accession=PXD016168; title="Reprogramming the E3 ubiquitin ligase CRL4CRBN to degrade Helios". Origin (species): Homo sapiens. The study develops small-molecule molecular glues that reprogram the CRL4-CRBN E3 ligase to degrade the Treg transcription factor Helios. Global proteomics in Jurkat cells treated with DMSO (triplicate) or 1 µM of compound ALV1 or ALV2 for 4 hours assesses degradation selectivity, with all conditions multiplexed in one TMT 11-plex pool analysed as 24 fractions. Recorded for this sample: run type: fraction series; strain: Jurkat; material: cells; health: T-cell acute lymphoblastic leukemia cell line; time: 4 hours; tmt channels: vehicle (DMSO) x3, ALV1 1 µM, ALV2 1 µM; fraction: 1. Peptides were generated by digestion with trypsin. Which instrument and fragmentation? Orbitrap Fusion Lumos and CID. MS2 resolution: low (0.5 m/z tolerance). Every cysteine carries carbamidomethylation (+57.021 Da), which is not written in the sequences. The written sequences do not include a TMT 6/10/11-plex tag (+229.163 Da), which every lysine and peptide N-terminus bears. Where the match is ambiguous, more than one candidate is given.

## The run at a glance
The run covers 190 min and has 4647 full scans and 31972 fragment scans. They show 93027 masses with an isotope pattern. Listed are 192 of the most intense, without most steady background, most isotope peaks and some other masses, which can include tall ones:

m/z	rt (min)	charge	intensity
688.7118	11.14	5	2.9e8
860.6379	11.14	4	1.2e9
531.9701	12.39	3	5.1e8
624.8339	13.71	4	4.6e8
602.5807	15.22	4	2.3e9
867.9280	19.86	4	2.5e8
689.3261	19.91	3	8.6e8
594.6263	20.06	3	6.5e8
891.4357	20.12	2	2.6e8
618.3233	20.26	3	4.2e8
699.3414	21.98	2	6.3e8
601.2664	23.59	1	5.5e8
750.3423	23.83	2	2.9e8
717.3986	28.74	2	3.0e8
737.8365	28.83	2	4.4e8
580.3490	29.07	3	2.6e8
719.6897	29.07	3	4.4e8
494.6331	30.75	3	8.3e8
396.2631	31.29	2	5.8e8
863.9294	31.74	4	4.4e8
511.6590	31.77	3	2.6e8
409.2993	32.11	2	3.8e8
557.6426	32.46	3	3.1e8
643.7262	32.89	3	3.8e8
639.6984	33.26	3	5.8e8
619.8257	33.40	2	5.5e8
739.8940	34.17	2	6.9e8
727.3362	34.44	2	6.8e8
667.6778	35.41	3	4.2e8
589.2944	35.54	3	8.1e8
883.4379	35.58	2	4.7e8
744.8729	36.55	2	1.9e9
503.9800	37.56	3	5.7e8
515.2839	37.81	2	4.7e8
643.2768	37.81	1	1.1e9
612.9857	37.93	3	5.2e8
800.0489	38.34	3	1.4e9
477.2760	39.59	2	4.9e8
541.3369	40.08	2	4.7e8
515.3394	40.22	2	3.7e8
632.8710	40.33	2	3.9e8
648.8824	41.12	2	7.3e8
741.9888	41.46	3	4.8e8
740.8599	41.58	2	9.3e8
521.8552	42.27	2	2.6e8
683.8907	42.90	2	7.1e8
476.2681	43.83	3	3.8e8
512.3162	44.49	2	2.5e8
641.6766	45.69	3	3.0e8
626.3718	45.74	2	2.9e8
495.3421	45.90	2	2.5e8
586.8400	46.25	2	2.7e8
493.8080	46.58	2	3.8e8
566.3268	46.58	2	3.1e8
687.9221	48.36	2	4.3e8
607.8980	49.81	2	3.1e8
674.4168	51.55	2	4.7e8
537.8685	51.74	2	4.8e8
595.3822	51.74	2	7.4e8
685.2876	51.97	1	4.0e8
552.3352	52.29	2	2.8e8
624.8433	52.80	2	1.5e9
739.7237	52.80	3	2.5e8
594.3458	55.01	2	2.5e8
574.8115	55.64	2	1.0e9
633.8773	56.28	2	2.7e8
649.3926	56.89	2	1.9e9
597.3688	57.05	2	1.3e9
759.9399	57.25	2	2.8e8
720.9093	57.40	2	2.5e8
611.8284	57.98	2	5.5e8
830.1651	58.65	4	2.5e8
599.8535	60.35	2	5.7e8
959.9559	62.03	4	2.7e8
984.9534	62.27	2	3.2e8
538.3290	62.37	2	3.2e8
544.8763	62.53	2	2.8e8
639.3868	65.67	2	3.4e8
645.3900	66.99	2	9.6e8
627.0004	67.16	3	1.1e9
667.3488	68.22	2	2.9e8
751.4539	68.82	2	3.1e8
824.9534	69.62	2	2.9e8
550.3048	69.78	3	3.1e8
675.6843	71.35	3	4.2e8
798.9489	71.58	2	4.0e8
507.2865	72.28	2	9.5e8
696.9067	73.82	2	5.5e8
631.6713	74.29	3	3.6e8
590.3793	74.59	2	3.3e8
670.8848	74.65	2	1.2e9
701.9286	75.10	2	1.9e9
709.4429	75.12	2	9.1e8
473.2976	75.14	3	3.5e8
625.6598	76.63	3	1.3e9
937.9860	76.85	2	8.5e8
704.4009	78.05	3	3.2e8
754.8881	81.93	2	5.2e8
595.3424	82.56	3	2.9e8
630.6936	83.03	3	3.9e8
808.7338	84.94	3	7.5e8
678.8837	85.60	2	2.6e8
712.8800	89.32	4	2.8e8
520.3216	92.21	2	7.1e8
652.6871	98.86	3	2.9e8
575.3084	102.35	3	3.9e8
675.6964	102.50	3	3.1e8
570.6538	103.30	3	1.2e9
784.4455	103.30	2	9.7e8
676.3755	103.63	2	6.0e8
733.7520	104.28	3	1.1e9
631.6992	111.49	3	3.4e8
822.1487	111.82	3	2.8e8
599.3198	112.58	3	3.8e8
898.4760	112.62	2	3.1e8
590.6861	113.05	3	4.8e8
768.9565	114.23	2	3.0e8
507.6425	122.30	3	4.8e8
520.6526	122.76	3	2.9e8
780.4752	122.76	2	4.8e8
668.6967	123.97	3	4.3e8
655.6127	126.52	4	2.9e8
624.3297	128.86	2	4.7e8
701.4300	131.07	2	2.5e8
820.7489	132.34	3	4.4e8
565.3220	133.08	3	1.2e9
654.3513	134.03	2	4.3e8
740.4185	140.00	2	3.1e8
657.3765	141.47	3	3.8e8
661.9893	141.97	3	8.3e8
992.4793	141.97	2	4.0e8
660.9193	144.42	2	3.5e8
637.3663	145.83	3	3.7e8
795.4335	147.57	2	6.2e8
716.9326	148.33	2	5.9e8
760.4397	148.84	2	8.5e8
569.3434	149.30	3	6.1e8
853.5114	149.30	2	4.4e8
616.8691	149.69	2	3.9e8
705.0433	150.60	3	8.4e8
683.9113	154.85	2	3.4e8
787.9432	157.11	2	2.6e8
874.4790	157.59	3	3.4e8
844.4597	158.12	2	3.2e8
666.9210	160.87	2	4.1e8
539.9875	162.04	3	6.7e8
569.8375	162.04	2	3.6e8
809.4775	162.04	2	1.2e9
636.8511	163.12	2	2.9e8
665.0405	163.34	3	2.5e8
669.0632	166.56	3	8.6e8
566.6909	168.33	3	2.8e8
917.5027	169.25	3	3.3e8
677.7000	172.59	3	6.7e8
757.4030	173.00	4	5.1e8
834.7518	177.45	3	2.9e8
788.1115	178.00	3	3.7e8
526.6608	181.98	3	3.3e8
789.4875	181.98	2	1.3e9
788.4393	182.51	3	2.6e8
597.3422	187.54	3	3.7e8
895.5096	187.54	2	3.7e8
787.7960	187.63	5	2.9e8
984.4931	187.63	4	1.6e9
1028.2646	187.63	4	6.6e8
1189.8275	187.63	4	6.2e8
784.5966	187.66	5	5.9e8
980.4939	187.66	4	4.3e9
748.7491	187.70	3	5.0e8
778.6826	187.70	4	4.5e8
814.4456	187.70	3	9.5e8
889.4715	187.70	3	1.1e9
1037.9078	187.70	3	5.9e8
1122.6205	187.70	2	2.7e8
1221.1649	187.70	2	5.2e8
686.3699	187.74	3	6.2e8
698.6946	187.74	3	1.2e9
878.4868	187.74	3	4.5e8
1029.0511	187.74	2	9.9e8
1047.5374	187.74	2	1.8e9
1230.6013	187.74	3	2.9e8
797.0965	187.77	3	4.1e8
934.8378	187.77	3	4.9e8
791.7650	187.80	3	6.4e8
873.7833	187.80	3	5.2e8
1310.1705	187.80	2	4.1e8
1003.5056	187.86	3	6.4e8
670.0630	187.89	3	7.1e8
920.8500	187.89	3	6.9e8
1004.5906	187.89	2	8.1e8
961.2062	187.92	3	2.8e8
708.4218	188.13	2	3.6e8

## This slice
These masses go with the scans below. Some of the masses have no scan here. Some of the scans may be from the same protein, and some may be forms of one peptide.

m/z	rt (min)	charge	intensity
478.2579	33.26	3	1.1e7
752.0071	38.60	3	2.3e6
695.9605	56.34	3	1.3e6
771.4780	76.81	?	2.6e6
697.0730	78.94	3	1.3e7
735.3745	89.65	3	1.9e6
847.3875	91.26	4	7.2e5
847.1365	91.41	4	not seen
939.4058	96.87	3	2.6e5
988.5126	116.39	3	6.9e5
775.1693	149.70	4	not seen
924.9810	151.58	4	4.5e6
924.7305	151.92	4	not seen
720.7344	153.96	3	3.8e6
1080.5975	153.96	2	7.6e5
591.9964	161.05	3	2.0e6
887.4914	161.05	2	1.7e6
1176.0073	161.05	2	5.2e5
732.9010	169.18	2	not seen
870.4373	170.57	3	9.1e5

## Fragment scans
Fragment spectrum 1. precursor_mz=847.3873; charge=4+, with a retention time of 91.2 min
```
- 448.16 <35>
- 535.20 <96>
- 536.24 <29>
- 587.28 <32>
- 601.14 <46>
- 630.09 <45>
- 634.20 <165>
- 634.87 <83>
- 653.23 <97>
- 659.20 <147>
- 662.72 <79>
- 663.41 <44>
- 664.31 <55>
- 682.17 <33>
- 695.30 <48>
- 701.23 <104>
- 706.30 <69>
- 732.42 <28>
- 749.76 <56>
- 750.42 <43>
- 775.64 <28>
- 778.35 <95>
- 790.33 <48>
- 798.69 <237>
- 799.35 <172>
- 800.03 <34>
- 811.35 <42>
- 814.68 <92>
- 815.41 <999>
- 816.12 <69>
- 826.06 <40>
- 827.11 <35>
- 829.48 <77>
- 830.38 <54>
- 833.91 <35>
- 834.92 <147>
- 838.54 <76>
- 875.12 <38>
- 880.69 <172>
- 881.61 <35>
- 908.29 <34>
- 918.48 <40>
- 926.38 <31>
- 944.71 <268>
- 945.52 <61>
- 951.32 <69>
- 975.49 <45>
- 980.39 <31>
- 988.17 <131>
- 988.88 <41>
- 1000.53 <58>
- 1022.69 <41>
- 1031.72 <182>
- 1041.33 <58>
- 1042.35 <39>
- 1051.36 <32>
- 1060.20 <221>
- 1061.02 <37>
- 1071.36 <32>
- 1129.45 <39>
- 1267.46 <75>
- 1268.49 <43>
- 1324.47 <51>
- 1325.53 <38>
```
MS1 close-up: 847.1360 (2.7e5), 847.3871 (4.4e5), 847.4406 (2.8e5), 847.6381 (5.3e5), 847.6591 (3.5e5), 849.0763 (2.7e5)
Putative peptide: IVQQYHPSNNGEYQSSGPEDDFESCLR picked at isotope +1
Chance of being right: 0.95
Assignments: y3 448.16; y4 535.20; y5 664.31; y6 811.35; y7 926.38; y8 1041.33; y10 1267.46; y10 2+ 634.20; y11 1324.47; y13 2+ 749.76; b12 2+ 799.35; b13 2+ 880.69; b14 2+ 944.71; b15 2+ 988.17; b16 2+ 1031.72; b17 2+ 1060.20; y4 iso1 536.24; y8 iso1 1042.35; y10 iso1 1268.49; y11 iso1 1325.53

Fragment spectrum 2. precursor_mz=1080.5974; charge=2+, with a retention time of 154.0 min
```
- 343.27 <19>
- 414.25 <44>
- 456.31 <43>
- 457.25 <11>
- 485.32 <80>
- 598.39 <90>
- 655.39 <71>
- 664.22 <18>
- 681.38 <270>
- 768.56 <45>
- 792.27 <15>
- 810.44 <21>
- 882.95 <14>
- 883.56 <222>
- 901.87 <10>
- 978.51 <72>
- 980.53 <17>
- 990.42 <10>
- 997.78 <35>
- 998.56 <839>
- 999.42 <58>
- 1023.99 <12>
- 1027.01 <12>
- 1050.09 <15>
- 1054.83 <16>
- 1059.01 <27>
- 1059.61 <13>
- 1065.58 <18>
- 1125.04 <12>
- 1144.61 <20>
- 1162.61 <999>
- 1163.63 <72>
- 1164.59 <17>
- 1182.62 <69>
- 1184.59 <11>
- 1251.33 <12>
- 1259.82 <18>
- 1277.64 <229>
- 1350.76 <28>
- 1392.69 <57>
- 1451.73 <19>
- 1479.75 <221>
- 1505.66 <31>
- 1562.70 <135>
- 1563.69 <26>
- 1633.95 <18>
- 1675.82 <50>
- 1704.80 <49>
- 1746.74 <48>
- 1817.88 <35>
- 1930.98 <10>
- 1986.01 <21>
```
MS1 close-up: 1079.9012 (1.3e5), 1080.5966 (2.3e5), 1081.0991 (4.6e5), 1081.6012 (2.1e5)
Putative peptide: LAALGLDDPSPAEPGAPALR
Chance of being right: 0.99
Assignments: y4 456.31; y7 681.38; y8 810.44; y10 978.51; y12 1162.61; y13 1277.64; y14 1392.69; y15 1505.66; y16 1562.70; y17 1675.82; y18 1746.74; y19 1817.88; b1 343.27; b2 414.25; b3 485.32; b4 598.39; b5 655.39; b6 768.56; b7 883.56; b8 998.56; b10 1182.62; b12 1350.76; b13 1479.75; b16 1704.80; b19 1986.01; y12-H2O 1144.61; b8-H2O 980.53; b8 iso1 999.42; y12 iso1 1163.63; y16 iso1 1563.69

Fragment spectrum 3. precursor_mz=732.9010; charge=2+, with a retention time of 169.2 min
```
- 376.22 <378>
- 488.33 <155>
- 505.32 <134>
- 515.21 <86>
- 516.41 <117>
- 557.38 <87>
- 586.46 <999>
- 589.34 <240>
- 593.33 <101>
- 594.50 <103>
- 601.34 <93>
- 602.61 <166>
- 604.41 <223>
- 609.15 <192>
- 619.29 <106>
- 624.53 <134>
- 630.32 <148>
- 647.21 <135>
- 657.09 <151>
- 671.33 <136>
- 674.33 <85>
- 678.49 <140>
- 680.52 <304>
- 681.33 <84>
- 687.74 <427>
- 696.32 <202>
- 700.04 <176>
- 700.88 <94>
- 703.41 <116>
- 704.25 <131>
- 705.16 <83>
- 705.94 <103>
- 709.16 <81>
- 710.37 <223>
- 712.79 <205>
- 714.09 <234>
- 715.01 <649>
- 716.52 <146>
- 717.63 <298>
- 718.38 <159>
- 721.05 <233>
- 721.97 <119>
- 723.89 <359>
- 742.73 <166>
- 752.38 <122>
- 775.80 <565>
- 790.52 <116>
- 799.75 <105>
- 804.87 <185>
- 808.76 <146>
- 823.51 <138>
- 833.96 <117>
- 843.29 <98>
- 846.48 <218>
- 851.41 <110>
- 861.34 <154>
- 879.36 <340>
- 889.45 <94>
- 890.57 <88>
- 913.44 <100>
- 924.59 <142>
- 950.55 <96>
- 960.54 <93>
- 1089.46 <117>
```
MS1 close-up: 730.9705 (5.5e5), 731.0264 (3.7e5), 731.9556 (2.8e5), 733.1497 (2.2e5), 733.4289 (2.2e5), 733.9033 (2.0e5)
Putative peptide: none found

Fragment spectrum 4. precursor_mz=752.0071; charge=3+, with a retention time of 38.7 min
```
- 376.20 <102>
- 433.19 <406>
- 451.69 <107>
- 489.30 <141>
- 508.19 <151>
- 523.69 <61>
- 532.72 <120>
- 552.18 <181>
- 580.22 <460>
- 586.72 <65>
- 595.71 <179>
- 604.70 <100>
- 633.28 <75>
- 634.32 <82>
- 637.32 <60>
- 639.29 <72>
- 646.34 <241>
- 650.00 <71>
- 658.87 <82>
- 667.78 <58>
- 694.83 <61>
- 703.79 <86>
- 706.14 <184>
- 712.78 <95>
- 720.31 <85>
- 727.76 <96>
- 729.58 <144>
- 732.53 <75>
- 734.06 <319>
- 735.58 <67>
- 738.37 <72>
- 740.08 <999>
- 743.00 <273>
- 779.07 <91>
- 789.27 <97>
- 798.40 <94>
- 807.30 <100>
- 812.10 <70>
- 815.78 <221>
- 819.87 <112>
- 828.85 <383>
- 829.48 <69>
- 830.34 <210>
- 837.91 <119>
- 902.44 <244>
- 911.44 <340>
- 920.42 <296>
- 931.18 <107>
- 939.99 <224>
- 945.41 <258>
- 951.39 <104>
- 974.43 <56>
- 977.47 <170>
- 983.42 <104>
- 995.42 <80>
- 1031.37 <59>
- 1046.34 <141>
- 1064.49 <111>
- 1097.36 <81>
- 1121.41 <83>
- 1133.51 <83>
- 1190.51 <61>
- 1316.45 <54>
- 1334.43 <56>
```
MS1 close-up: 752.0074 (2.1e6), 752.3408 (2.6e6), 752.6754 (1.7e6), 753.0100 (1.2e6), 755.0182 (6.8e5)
Putative peptide: NDSSSSLGSGSTDSYFGSNR
Chance of being right: 0.99
Assignments: y3 376.20; y4 433.19; y5 580.22; y7 830.34; y8 945.41; y9 1046.34; y9 2+ 523.69; y10 1133.51; y11 1190.51; y12 2+ 639.29; y13 1334.43; y13 2+ 667.78; b4 633.28; b5 720.31; b6 807.30; b7 920.42; b8 977.47; b9 1064.49; b10 1121.41; b11 2+ 604.70; b13 2+ 712.78; b15 2+ 837.91; b16 2+ 911.44; b17 2+ 939.99; b18 2+ 983.42; y11-H2O 2+ 586.72; y13-H2O 1316.45; y13-H2O 2+ 658.87; b6-H2O 789.27; b10-H2O 2+ 552.18; b12-H2O 2+ 646.34; b13-H2O 2+ 703.79; b15-H2O 2+ 828.85; b18-H2O 2+ 974.43; b19-H2O 2+ 1031.37; y11 2+ or b11-H2O 2+ 595.71; b7-H2O or b16-H2O 2+ 902.44

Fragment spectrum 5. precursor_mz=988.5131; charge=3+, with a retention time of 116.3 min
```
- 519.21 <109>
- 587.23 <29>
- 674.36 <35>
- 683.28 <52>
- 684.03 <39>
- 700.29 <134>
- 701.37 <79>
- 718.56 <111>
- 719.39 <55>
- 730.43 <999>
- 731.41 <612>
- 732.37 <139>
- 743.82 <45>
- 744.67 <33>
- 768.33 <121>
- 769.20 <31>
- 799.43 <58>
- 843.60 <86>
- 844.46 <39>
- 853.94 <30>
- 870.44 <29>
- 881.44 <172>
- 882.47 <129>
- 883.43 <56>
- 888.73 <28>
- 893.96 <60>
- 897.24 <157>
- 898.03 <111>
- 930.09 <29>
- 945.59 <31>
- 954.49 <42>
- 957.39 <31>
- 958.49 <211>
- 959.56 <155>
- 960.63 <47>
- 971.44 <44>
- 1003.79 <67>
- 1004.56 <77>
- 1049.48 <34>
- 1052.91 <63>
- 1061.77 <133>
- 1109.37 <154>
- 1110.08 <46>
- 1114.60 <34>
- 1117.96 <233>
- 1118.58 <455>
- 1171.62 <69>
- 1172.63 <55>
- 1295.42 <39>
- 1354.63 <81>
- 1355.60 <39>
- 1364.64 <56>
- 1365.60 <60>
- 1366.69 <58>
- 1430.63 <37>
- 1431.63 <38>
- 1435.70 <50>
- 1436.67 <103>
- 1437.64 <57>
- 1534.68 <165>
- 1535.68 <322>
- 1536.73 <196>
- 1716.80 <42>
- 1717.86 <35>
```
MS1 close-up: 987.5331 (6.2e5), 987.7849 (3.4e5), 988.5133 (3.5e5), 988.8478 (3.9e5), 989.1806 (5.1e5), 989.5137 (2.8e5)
Putative peptide: ECPPPAPADSLAVGNSGGVDIPQEK
Chance of being right: 0.90
Assignments: y4 730.43; y5 843.60; y6 958.49; y8 1114.60; y9 1171.62; b2 519.21; b6 881.44; b8 1049.48; b11 1364.64; b12 1435.70; b12 2+ 718.56; b13 1534.68; b13 2+ 768.33; b16 2+ 897.24; y11-H2O 1354.63; y4 iso1 731.41; y6 iso1 959.56; y9 iso1 1172.63; y11-H2O iso1 1355.60; b11 iso1 1365.60

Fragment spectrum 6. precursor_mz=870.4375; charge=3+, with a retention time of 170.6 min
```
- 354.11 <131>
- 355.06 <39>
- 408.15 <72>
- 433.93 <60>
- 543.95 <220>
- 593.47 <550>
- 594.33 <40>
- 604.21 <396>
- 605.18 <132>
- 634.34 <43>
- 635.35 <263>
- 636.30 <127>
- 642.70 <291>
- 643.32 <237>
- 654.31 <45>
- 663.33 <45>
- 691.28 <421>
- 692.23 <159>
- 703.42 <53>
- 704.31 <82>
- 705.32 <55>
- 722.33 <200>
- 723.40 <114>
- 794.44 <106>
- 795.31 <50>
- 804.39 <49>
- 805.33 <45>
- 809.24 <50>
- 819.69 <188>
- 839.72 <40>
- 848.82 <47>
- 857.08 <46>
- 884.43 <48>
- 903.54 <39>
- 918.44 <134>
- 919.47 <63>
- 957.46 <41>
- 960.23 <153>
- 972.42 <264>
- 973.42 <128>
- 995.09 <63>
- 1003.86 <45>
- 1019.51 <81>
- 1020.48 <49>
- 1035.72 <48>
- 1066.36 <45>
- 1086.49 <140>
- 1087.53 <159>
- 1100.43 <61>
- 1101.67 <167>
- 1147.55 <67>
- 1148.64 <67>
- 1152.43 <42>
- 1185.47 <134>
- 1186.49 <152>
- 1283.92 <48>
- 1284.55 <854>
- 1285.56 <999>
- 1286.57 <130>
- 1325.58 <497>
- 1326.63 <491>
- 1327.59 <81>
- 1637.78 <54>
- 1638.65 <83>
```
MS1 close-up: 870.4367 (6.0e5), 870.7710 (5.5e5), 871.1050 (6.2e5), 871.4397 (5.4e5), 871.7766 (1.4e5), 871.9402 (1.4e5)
Putative peptide: QLYCYEVVPQQPALSPVTQC
Chance of being right: 0.99
Assignments: y3 408.15; y5 604.21; y6 691.28; y7 804.39; y9 972.42; y10 1100.43; y12 1325.58; b3 634.34; b4 794.44; b5 957.46; b6 1086.49; b6 2+ 543.95; b7 1185.47; b7 2+ 593.47; b8 1284.55; b11 1637.78; b11 2+ 819.69; b13 2+ 903.54; b14 2+ 960.23; b17 2+ 1101.67; y12-H2O 2+ 654.31; y5 iso1 605.18; y6 iso1 692.23; b4 iso1 795.31; y9 iso1 973.42; y12 iso1 1326.63

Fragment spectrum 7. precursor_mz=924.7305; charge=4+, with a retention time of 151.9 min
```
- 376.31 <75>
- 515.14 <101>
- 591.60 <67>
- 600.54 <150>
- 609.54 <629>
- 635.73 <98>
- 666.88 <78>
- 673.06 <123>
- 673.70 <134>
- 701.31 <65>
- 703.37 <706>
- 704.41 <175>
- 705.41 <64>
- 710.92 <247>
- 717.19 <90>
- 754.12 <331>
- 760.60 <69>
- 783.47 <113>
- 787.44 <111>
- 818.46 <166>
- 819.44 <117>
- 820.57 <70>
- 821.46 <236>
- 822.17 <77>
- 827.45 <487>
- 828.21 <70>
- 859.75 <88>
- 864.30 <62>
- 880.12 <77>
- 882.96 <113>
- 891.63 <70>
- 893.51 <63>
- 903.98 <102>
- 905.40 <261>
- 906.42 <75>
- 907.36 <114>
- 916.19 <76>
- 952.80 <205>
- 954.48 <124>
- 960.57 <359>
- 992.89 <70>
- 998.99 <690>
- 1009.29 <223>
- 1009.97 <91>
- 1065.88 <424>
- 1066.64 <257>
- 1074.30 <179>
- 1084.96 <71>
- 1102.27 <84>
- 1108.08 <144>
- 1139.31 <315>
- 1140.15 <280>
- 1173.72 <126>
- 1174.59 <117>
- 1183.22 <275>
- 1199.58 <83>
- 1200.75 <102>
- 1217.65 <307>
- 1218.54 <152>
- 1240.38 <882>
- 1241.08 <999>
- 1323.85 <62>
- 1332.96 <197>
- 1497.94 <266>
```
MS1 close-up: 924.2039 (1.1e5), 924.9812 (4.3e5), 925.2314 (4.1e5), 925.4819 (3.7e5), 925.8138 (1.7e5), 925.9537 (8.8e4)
Putative peptide: LVHTTAIEHFQPNADLLFSDPSQSDPETK
Chance of being right: 0.99
Assignments: y1 376.31; y4 703.37; y5 818.46; y6 905.40; y9 1217.65; y9 2+ 609.54; y10 2+ 666.88; y15 2+ 954.48; b11 2+ 754.12; b15 2+ 952.80; b15 3+ 635.73; b16 2+ 1009.29; b17 2+ 1065.88; b18 2+ 1139.31; b20 2+ 1240.38; b20 3+ 827.45; b24 3+ 960.57; b25 3+ 998.99; y9-H2O 1199.58; b19-H2O 2+ 1173.72; b13 2+ or b21 3+ 859.75; y4 iso1 704.41; y6 iso1 906.42; y9 iso1 1218.54

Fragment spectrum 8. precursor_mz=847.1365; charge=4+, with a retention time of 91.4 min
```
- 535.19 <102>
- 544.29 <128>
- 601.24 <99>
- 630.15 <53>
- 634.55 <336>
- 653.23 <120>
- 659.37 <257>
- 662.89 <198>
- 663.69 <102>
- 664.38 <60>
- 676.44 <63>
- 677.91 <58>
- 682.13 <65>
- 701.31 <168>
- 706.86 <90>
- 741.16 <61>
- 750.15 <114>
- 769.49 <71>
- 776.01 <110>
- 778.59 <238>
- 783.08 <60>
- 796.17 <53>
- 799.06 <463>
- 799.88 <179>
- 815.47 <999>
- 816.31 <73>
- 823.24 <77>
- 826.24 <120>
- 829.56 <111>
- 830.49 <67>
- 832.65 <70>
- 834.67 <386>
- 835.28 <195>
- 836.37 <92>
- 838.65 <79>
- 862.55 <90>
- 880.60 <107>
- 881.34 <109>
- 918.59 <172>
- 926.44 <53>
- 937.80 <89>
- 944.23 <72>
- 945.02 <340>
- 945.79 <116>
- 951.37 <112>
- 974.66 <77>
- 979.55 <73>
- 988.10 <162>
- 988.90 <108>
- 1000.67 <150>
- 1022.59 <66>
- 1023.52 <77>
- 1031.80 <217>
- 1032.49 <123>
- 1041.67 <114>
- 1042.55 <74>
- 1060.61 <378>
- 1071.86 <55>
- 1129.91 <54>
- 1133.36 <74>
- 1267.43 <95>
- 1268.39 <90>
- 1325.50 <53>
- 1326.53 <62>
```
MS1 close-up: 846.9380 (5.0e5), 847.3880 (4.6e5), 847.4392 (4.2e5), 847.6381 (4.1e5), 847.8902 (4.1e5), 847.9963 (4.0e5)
Putative peptide: IVQQYHPSNNGEYQSSGPEDDFESCLR
Chance of being right: 0.90
Assignments: y4 535.19; y5 664.38; y7 926.44; y8 1041.67; y10 1267.43; y10 2+ 634.55; y11 2+ 662.89; y13 2+ 750.15; b12 2+ 799.06; b13 2+ 880.60; b15 2+ 988.10; b16 2+ 1031.80; b16-H2O 2+ 1022.59; y8 iso1 1042.55; y10 iso1 1268.39

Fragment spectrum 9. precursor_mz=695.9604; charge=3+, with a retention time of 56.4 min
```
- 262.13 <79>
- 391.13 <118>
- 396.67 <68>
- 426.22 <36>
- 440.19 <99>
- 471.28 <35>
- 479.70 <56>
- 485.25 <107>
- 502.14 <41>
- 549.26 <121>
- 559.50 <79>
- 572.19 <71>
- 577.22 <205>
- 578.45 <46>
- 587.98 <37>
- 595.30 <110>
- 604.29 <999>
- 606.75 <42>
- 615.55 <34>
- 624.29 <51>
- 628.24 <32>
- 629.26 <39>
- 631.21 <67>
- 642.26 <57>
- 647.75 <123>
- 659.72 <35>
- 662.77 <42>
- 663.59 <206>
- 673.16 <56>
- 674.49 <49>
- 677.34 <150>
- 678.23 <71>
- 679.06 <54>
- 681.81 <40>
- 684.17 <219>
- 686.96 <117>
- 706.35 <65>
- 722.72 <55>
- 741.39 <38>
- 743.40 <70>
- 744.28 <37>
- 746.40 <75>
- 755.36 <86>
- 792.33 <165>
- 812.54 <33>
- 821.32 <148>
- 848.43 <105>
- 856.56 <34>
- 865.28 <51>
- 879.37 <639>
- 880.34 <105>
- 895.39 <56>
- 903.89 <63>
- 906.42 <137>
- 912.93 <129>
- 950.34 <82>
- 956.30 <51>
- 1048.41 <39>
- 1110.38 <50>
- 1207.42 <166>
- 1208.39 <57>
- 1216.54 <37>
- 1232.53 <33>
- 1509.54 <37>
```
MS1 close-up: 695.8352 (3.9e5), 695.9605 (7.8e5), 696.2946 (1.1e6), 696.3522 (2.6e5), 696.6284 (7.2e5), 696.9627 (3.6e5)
Putative peptide: N[Deamidated]GFQDSPCEDEWESR
Chance of being right: 0.95
Assignments: y2 262.13; y3 391.13; y4 577.22; y5 706.35; y6 821.32; y7 950.34; y8 1110.38; y9 1207.42; y9 2+ 604.29; y10 2+ 647.75; b3 549.26; b4 677.34; b5 792.33; b6 879.37; b6 2+ 440.19; b11 1509.54; b11 2+ 755.36; b12 2+ 848.43; b13 2+ 912.93; b14 2+ 956.30; y9-H2O 2+ 595.30; b7-H2O 2+ 479.70; b9-H2O 2+ 624.29; b10-H2O 2+ 681.81; b11-H2O 2+ 746.40; b13-H2O 2+ 903.89; b4 iso1 678.23; b6 iso1 880.34; y9 iso1 1208.39

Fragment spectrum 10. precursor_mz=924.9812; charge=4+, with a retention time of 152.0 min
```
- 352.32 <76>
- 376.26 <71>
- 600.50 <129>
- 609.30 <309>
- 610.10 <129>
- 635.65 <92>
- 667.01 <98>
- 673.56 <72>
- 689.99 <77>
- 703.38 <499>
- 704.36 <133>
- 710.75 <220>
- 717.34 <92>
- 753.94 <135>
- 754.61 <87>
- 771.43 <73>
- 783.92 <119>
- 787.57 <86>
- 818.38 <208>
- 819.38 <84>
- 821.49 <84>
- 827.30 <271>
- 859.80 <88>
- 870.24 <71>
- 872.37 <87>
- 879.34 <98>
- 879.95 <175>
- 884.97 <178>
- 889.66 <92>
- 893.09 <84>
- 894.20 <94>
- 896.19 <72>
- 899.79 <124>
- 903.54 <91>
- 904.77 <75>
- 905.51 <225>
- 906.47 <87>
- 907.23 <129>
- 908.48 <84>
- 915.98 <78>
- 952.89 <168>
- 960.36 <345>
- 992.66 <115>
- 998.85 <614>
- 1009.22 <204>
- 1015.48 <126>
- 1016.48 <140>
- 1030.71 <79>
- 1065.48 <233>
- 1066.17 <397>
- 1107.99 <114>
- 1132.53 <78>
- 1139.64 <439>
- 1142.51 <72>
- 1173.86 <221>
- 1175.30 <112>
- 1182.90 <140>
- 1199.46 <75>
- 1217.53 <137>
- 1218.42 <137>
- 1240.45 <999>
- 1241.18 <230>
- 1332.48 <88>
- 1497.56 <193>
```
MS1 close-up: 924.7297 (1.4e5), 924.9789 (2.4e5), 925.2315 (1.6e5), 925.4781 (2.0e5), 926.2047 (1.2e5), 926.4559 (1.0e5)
Putative peptide: LVHTTAIEHFQPNADLLFSDPSQSDPETK picked at isotope +1
Chance of being right: 0.85
Runners-up: LVHTTAIEHFQPN[Deamidated]ADLLFSDPSQSDPETK - 0.10
The extra dalton could be deamidation or an isotope peak.
Assignments (best match): y1 376.26; y4 703.38; y4 2+ 352.32; y5 818.38; y6 905.51; y9 1217.53; y9 2+ 609.30; y12 2+ 783.92; b10 2+ 689.99; b15 2+ 952.89; b16 2+ 1009.22; b17 2+ 1065.48; b19 2+ 1182.90; b20 2+ 1240.45; b20 3+ 827.30; b24 3+ 960.36; b25 2+ 1497.56; b25 3+ 998.85; y7-H2O 1015.48; y7-NH3 1016.48; y9-H2O 1199.46; b17 3+ or y11 2+ 710.75; b11 2+ or b18-H2O 3+ 753.94; b13 2+ or b21 3+ 859.80; y10 or b22 2+ 1332.48; y4 iso1 704.36; y5 iso1 819.38; y6 iso1 906.47

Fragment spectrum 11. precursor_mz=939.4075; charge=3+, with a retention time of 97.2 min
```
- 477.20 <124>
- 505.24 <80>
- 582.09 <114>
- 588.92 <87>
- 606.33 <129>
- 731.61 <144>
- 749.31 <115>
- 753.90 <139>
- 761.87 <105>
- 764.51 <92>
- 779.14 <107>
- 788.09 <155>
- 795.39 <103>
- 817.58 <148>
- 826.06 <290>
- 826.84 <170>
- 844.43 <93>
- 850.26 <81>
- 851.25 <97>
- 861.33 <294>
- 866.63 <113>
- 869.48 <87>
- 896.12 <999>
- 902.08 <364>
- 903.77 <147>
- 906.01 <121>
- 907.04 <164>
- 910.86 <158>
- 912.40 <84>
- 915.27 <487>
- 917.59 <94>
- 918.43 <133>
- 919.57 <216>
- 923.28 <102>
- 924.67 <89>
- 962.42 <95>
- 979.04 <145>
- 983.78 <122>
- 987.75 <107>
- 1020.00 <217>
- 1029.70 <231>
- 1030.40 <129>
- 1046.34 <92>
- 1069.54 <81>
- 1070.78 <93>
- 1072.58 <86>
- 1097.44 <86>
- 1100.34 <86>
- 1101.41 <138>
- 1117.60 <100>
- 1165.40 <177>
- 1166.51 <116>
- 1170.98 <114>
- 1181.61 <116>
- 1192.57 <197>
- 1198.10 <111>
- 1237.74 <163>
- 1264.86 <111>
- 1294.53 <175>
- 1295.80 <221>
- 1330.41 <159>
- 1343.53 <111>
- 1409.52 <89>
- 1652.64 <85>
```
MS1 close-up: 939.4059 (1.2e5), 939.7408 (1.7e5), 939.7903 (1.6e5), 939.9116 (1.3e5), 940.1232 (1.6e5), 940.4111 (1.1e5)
Putative peptide: STSGNDDSTSLDLEWEDEEGMNR
Chance of being right: 0.90
Assignments: y4 477.20; y5 606.33; y7 850.26; y9 1165.40; y15 2+ 912.40; y18 2+ 1070.78; b3 505.24; b10 1181.61; b12 1409.52; b15 2+ 919.57; b16 2+ 983.78; b21 2+ 1264.86; y12 2+ or b13 2+ 761.87; y10 or b11 1294.53; y9 iso1 1166.51

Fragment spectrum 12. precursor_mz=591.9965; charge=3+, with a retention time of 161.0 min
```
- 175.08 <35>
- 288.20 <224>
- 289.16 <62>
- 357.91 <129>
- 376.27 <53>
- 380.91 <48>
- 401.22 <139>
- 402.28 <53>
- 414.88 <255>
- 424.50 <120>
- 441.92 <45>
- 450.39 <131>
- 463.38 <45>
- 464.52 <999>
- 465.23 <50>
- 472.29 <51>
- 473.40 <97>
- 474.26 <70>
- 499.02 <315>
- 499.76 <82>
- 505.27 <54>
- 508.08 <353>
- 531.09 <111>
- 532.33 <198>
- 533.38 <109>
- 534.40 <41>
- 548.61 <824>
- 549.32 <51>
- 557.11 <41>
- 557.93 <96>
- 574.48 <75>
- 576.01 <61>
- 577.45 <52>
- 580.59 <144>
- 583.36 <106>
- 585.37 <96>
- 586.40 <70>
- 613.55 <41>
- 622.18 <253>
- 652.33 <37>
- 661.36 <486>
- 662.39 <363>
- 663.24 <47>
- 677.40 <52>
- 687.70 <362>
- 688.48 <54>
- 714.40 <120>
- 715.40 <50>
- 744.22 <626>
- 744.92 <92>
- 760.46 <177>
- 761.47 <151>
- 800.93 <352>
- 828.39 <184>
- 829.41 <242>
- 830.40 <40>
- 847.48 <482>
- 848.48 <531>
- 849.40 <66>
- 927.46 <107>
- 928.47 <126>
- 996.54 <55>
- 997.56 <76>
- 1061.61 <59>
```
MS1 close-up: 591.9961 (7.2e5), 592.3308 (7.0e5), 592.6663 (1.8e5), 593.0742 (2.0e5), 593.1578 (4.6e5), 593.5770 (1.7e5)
Putative peptide: QNIENVSVEMLLR
Chance of being right: 0.99
Assignments: y1 175.08; y2 288.20; y3 401.22; y4 532.33; y5 661.36; y6 760.46; y6 2+ 380.91; y7 847.48; y7 2+ 424.50; y9 2+ 531.09; b2 472.29; b3 585.37; b4 714.40; b4 2+ 357.91; b5 828.39; b5 2+ 414.88; b6 927.46; b6 2+ 464.52; b7 2+ 508.08; b9 2+ 622.18; b10 2+ 687.70; b11 2+ 744.22; b12 2+ 800.93; b7-H2O 996.54; b7-NH3 997.56; b7-H2O 2+ 499.02; b8-H2O 2+ 548.61; y3 iso1 402.28; b4 iso1 715.40

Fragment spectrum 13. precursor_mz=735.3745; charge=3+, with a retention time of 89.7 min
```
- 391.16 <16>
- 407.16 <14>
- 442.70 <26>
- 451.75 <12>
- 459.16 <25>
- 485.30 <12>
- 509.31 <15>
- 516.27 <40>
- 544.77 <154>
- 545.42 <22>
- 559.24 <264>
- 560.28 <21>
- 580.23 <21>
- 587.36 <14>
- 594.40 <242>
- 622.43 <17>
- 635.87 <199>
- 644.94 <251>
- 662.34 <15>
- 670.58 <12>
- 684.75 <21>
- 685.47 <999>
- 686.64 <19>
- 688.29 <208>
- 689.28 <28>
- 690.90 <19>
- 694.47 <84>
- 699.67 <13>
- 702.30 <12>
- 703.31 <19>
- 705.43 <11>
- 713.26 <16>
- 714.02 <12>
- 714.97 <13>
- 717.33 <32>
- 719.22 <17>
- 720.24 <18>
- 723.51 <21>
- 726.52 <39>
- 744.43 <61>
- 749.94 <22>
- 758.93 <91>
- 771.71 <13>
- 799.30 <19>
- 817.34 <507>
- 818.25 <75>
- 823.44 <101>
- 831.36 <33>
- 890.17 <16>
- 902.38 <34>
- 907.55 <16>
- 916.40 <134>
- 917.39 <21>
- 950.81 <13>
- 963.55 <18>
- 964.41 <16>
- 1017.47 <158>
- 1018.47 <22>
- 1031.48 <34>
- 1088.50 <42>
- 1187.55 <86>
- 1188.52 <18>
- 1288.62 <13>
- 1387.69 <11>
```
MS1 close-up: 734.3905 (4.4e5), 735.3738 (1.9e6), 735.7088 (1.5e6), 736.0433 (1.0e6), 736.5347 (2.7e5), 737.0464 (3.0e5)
Putative peptide: ALACVSAEGVTVEEPASER
Chance of being right: 0.99
Assignments: y5 559.24; y6 688.29; y7 817.34; y8 916.40; y9 1017.47; b5 744.43; b6 831.36; b7 902.38; b8 1031.48; b8 2+ 516.27; b9 1088.50; b9 2+ 544.77; b10 1187.55; b10 2+ 594.40; b11 1288.62; b11 2+ 644.94; b12 1387.69; b12 2+ 694.47; b13 2+ 758.93; b14 2+ 823.44; b5-H2O 726.52; b11-H2O 2+ 635.87; b12-H2O 2+ 685.47; b13-H2O 2+ 749.94; y5 iso1 560.28; y6 iso1 689.28; y7 iso1 818.25; y8 iso1 917.39; y9 iso1 1018.47; b10 iso1 1188.52

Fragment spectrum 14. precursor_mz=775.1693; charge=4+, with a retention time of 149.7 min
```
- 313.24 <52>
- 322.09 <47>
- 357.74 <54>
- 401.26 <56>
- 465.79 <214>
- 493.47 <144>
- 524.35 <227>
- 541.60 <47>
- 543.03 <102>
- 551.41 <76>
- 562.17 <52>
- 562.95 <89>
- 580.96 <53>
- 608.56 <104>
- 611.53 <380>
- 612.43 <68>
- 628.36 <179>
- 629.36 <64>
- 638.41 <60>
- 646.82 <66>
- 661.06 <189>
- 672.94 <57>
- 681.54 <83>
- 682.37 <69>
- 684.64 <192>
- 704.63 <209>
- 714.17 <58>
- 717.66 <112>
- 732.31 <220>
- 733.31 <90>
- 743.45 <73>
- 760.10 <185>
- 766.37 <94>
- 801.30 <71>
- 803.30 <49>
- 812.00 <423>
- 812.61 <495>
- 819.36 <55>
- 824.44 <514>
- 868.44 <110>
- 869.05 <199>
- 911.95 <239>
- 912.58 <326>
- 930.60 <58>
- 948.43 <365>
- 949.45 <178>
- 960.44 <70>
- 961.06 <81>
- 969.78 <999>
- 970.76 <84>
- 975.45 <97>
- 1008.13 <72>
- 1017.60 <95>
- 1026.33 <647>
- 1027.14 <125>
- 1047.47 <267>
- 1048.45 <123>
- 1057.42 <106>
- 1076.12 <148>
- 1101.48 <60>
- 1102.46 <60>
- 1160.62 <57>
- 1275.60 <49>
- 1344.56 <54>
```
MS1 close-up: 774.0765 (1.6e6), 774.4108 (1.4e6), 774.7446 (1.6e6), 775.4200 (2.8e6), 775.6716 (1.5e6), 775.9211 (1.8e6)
Putative peptide: ENSTASEVLDSLSQSVHVKPENLR
Chance of being right: 0.99
Assignments: y5 628.36; y6 2+ 493.47; y7 2+ 543.03; y8 2+ 611.53; y9 2+ 661.06; y10 2+ 704.63; y12 2+ 812.00; y13 2+ 868.44; y14 2+ 911.95; y14 3+ 608.56; y15 2+ 969.78; y16 2+ 1026.33; y16 3+ 684.64; y17 3+ 717.66; b5 732.31; b6 819.36; b7 948.43; b8 1047.47; b8 2+ 524.35; b9 1160.62; b10 1275.60; b18 2+ 1057.42; b19 3+ 824.44; b23 3+ 975.45; y15-H2O 2+ 960.44; b6-H2O 801.30; b11-H2O 1344.56; y5 iso1 629.36; b5 iso1 733.31; b7 iso1 949.45; b8 iso1 1048.45

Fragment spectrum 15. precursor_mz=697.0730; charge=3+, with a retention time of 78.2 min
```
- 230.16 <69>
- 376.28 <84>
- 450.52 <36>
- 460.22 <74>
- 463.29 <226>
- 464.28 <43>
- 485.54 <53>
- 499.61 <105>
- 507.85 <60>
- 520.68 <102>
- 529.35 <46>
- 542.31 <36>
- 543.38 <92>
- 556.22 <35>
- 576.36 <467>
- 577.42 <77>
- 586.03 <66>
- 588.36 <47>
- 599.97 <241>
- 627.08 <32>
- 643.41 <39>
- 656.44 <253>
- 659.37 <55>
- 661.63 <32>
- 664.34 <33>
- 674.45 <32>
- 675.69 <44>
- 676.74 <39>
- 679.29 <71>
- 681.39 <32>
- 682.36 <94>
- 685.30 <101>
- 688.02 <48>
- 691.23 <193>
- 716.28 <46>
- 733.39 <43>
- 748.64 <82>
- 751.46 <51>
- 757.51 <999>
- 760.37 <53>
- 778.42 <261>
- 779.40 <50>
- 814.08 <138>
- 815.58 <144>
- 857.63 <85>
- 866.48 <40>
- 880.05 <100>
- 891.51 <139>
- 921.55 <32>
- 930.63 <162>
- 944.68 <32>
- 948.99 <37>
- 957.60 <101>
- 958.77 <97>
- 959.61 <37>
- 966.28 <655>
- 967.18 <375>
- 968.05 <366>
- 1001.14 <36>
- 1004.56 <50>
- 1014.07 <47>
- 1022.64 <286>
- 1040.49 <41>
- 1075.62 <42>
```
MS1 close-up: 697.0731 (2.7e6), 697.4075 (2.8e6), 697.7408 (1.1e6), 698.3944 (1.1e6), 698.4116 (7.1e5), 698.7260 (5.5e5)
Putative peptide: TEQAGR[Dimethyl]NALLSDISK
Chance of being right: 0.90
Assignments: y1 376.28; y2 463.29; y3 576.36; y5 778.42; y6 891.51; y7 1004.56; y8 1075.62; y12 2+ 751.46; y13 2+ 815.58; y14 2+ 880.05; b2 460.22; b3 588.36; b4 659.37; b5 716.28; b7 2+ 507.85; b8 2+ 543.38; b9 2+ 599.97; b10 2+ 656.44; b12 2+ 757.51; b13 2+ 814.08; b14 2+ 857.63; y5-H2O 760.37; b12-H2O 2+ 748.64; y2 iso1 464.28; y3 iso1 577.42; y5 iso1 779.40

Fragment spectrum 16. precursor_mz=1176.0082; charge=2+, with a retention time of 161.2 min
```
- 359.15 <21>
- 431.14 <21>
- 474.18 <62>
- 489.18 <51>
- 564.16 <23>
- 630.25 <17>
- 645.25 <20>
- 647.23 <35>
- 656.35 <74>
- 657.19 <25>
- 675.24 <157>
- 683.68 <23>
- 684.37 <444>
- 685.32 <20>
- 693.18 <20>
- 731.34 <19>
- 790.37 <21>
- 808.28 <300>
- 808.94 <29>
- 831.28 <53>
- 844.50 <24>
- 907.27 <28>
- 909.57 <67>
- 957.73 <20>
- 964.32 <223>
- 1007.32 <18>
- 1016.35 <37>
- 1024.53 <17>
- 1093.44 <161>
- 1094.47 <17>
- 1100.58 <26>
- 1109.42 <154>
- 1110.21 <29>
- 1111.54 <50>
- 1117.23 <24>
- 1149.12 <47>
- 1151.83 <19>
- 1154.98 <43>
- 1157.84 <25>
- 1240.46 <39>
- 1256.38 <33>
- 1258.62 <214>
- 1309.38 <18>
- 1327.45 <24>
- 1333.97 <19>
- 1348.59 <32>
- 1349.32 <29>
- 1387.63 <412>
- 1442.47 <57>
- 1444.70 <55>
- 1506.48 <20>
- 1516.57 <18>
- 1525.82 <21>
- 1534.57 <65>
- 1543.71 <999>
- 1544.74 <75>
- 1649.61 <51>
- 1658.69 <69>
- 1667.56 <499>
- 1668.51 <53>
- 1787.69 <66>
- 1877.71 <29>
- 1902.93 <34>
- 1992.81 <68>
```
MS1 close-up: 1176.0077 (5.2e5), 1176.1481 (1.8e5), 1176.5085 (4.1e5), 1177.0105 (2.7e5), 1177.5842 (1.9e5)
Putative peptide: EDPLPQDSFEGVDEDEWD
Chance of being right: 0.99
Assignments: y4 564.16; y5 693.18; y6 808.28; y7 907.27; y8 964.32; y10 1240.46; y11 1327.45; y12 1442.47; y14 1667.56; y16 1877.71; y17 1992.81; b1 359.15; b2 474.18; b4 684.37; b6 909.57; b7 1024.53; b8 1111.54; b9 1258.62; b10 1387.63; b11 1444.70; b12 1543.71; b13 1658.69; b14 1787.69; b15 1902.93; y3-H2O 431.14; y5-H2O 675.24; y6-H2O 790.37; y11-H2O 1309.38; y14-H2O 1649.61; b12-H2O 1525.82; a4 656.35; y9 or b8-H2O 1093.44; b4 iso1 685.32; b12 iso1 1544.74; y14 iso1 1668.51

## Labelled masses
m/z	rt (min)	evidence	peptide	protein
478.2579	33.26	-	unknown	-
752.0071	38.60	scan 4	NDSSSSLGSGSTDSYFGSNR	MEX3C
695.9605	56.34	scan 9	N[Deamidated]GFQDSPCEDEWESR	WIPF1
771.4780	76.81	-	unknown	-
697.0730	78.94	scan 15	TEQAGR[Dimethyl]NALLSDISK	WIPF1
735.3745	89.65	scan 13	ALACVSAEGVTVEEPASER	PPRC1
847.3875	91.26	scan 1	IVQQYHPSNNGEYQSSGPEDDFESCLR picked at isotope +1	AP1AR
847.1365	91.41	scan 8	IVQQYHPSNNGEYQSSGPEDDFESCLR	AP1AR
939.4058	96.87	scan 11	STSGNDDSTSLDLEWEDEEGMNR	AP1AR
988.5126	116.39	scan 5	ECPPPAPADSLAVGNSGGVDIPQEK	PPRC1
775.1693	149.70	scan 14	ENSTASEVLDSLSQSVHVKPENLR	USP19
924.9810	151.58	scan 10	LVHTTAIEHFQPNADLLFSDPSQSDPETK picked at isotope +1	FCHO1
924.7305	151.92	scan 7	LVHTTAIEHFQPNADLLFSDPSQSDPETK	FCHO1
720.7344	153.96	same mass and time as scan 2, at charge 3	LAALGLDDPSPAEPGAPALR	MEX3C
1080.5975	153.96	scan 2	LAALGLDDPSPAEPGAPALR	MEX3C
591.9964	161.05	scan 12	QNIENVSVEMLLR	FCHO1
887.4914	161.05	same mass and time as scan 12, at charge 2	QNIENVSVEMLLR	FCHO1
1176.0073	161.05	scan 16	EDPLPQDSFEGVDEDEWD	CORO7
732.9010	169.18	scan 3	unknown	-
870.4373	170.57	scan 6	QLYCYEVVPQQPALSPVTQC	CORO7

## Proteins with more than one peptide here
- Scans 1, 8 and 11: 2 peptides of AP-1 complex-associated regulatory protein (AP1AR, Q63HQ0). These scans cover residues 133-159 and 196-218 of its 302 residues.
- Scans 2 and 4: 2 peptides of RNA-binding E3 ubiquitin-protein ligase MEX3C (MEX3C, Q5U5Q3). These scans cover residues 52-71 and 444-463 of its 659 residues.
- Scans 5 and 13: 2 peptides of Peroxisome proliferator-activated receptor gamma coactivator-related protein 1 (PPRC1, Q5VV67). These scans cover residues 1081-1099 and 1187-1211 of its 1664 residues.
- Scans 6 and 16: 2 peptides of Coronin-7 (CORO7, P57737). These scans cover residues 284-303 and 908-925 of its 925 residues.
- Scans 7, 10 and 12: 2 peptides of F-BAR domain only protein 1 (FCHO1, O14526). These scans cover residues 238-250 and 680-708 of its 889 residues.
- Scans 9 and 15: 2 peptides of WAS/WASL-interacting protein family member 1 (WIPF1, O43516). These scans cover residues 28-42 and 439-453 of its 503 residues.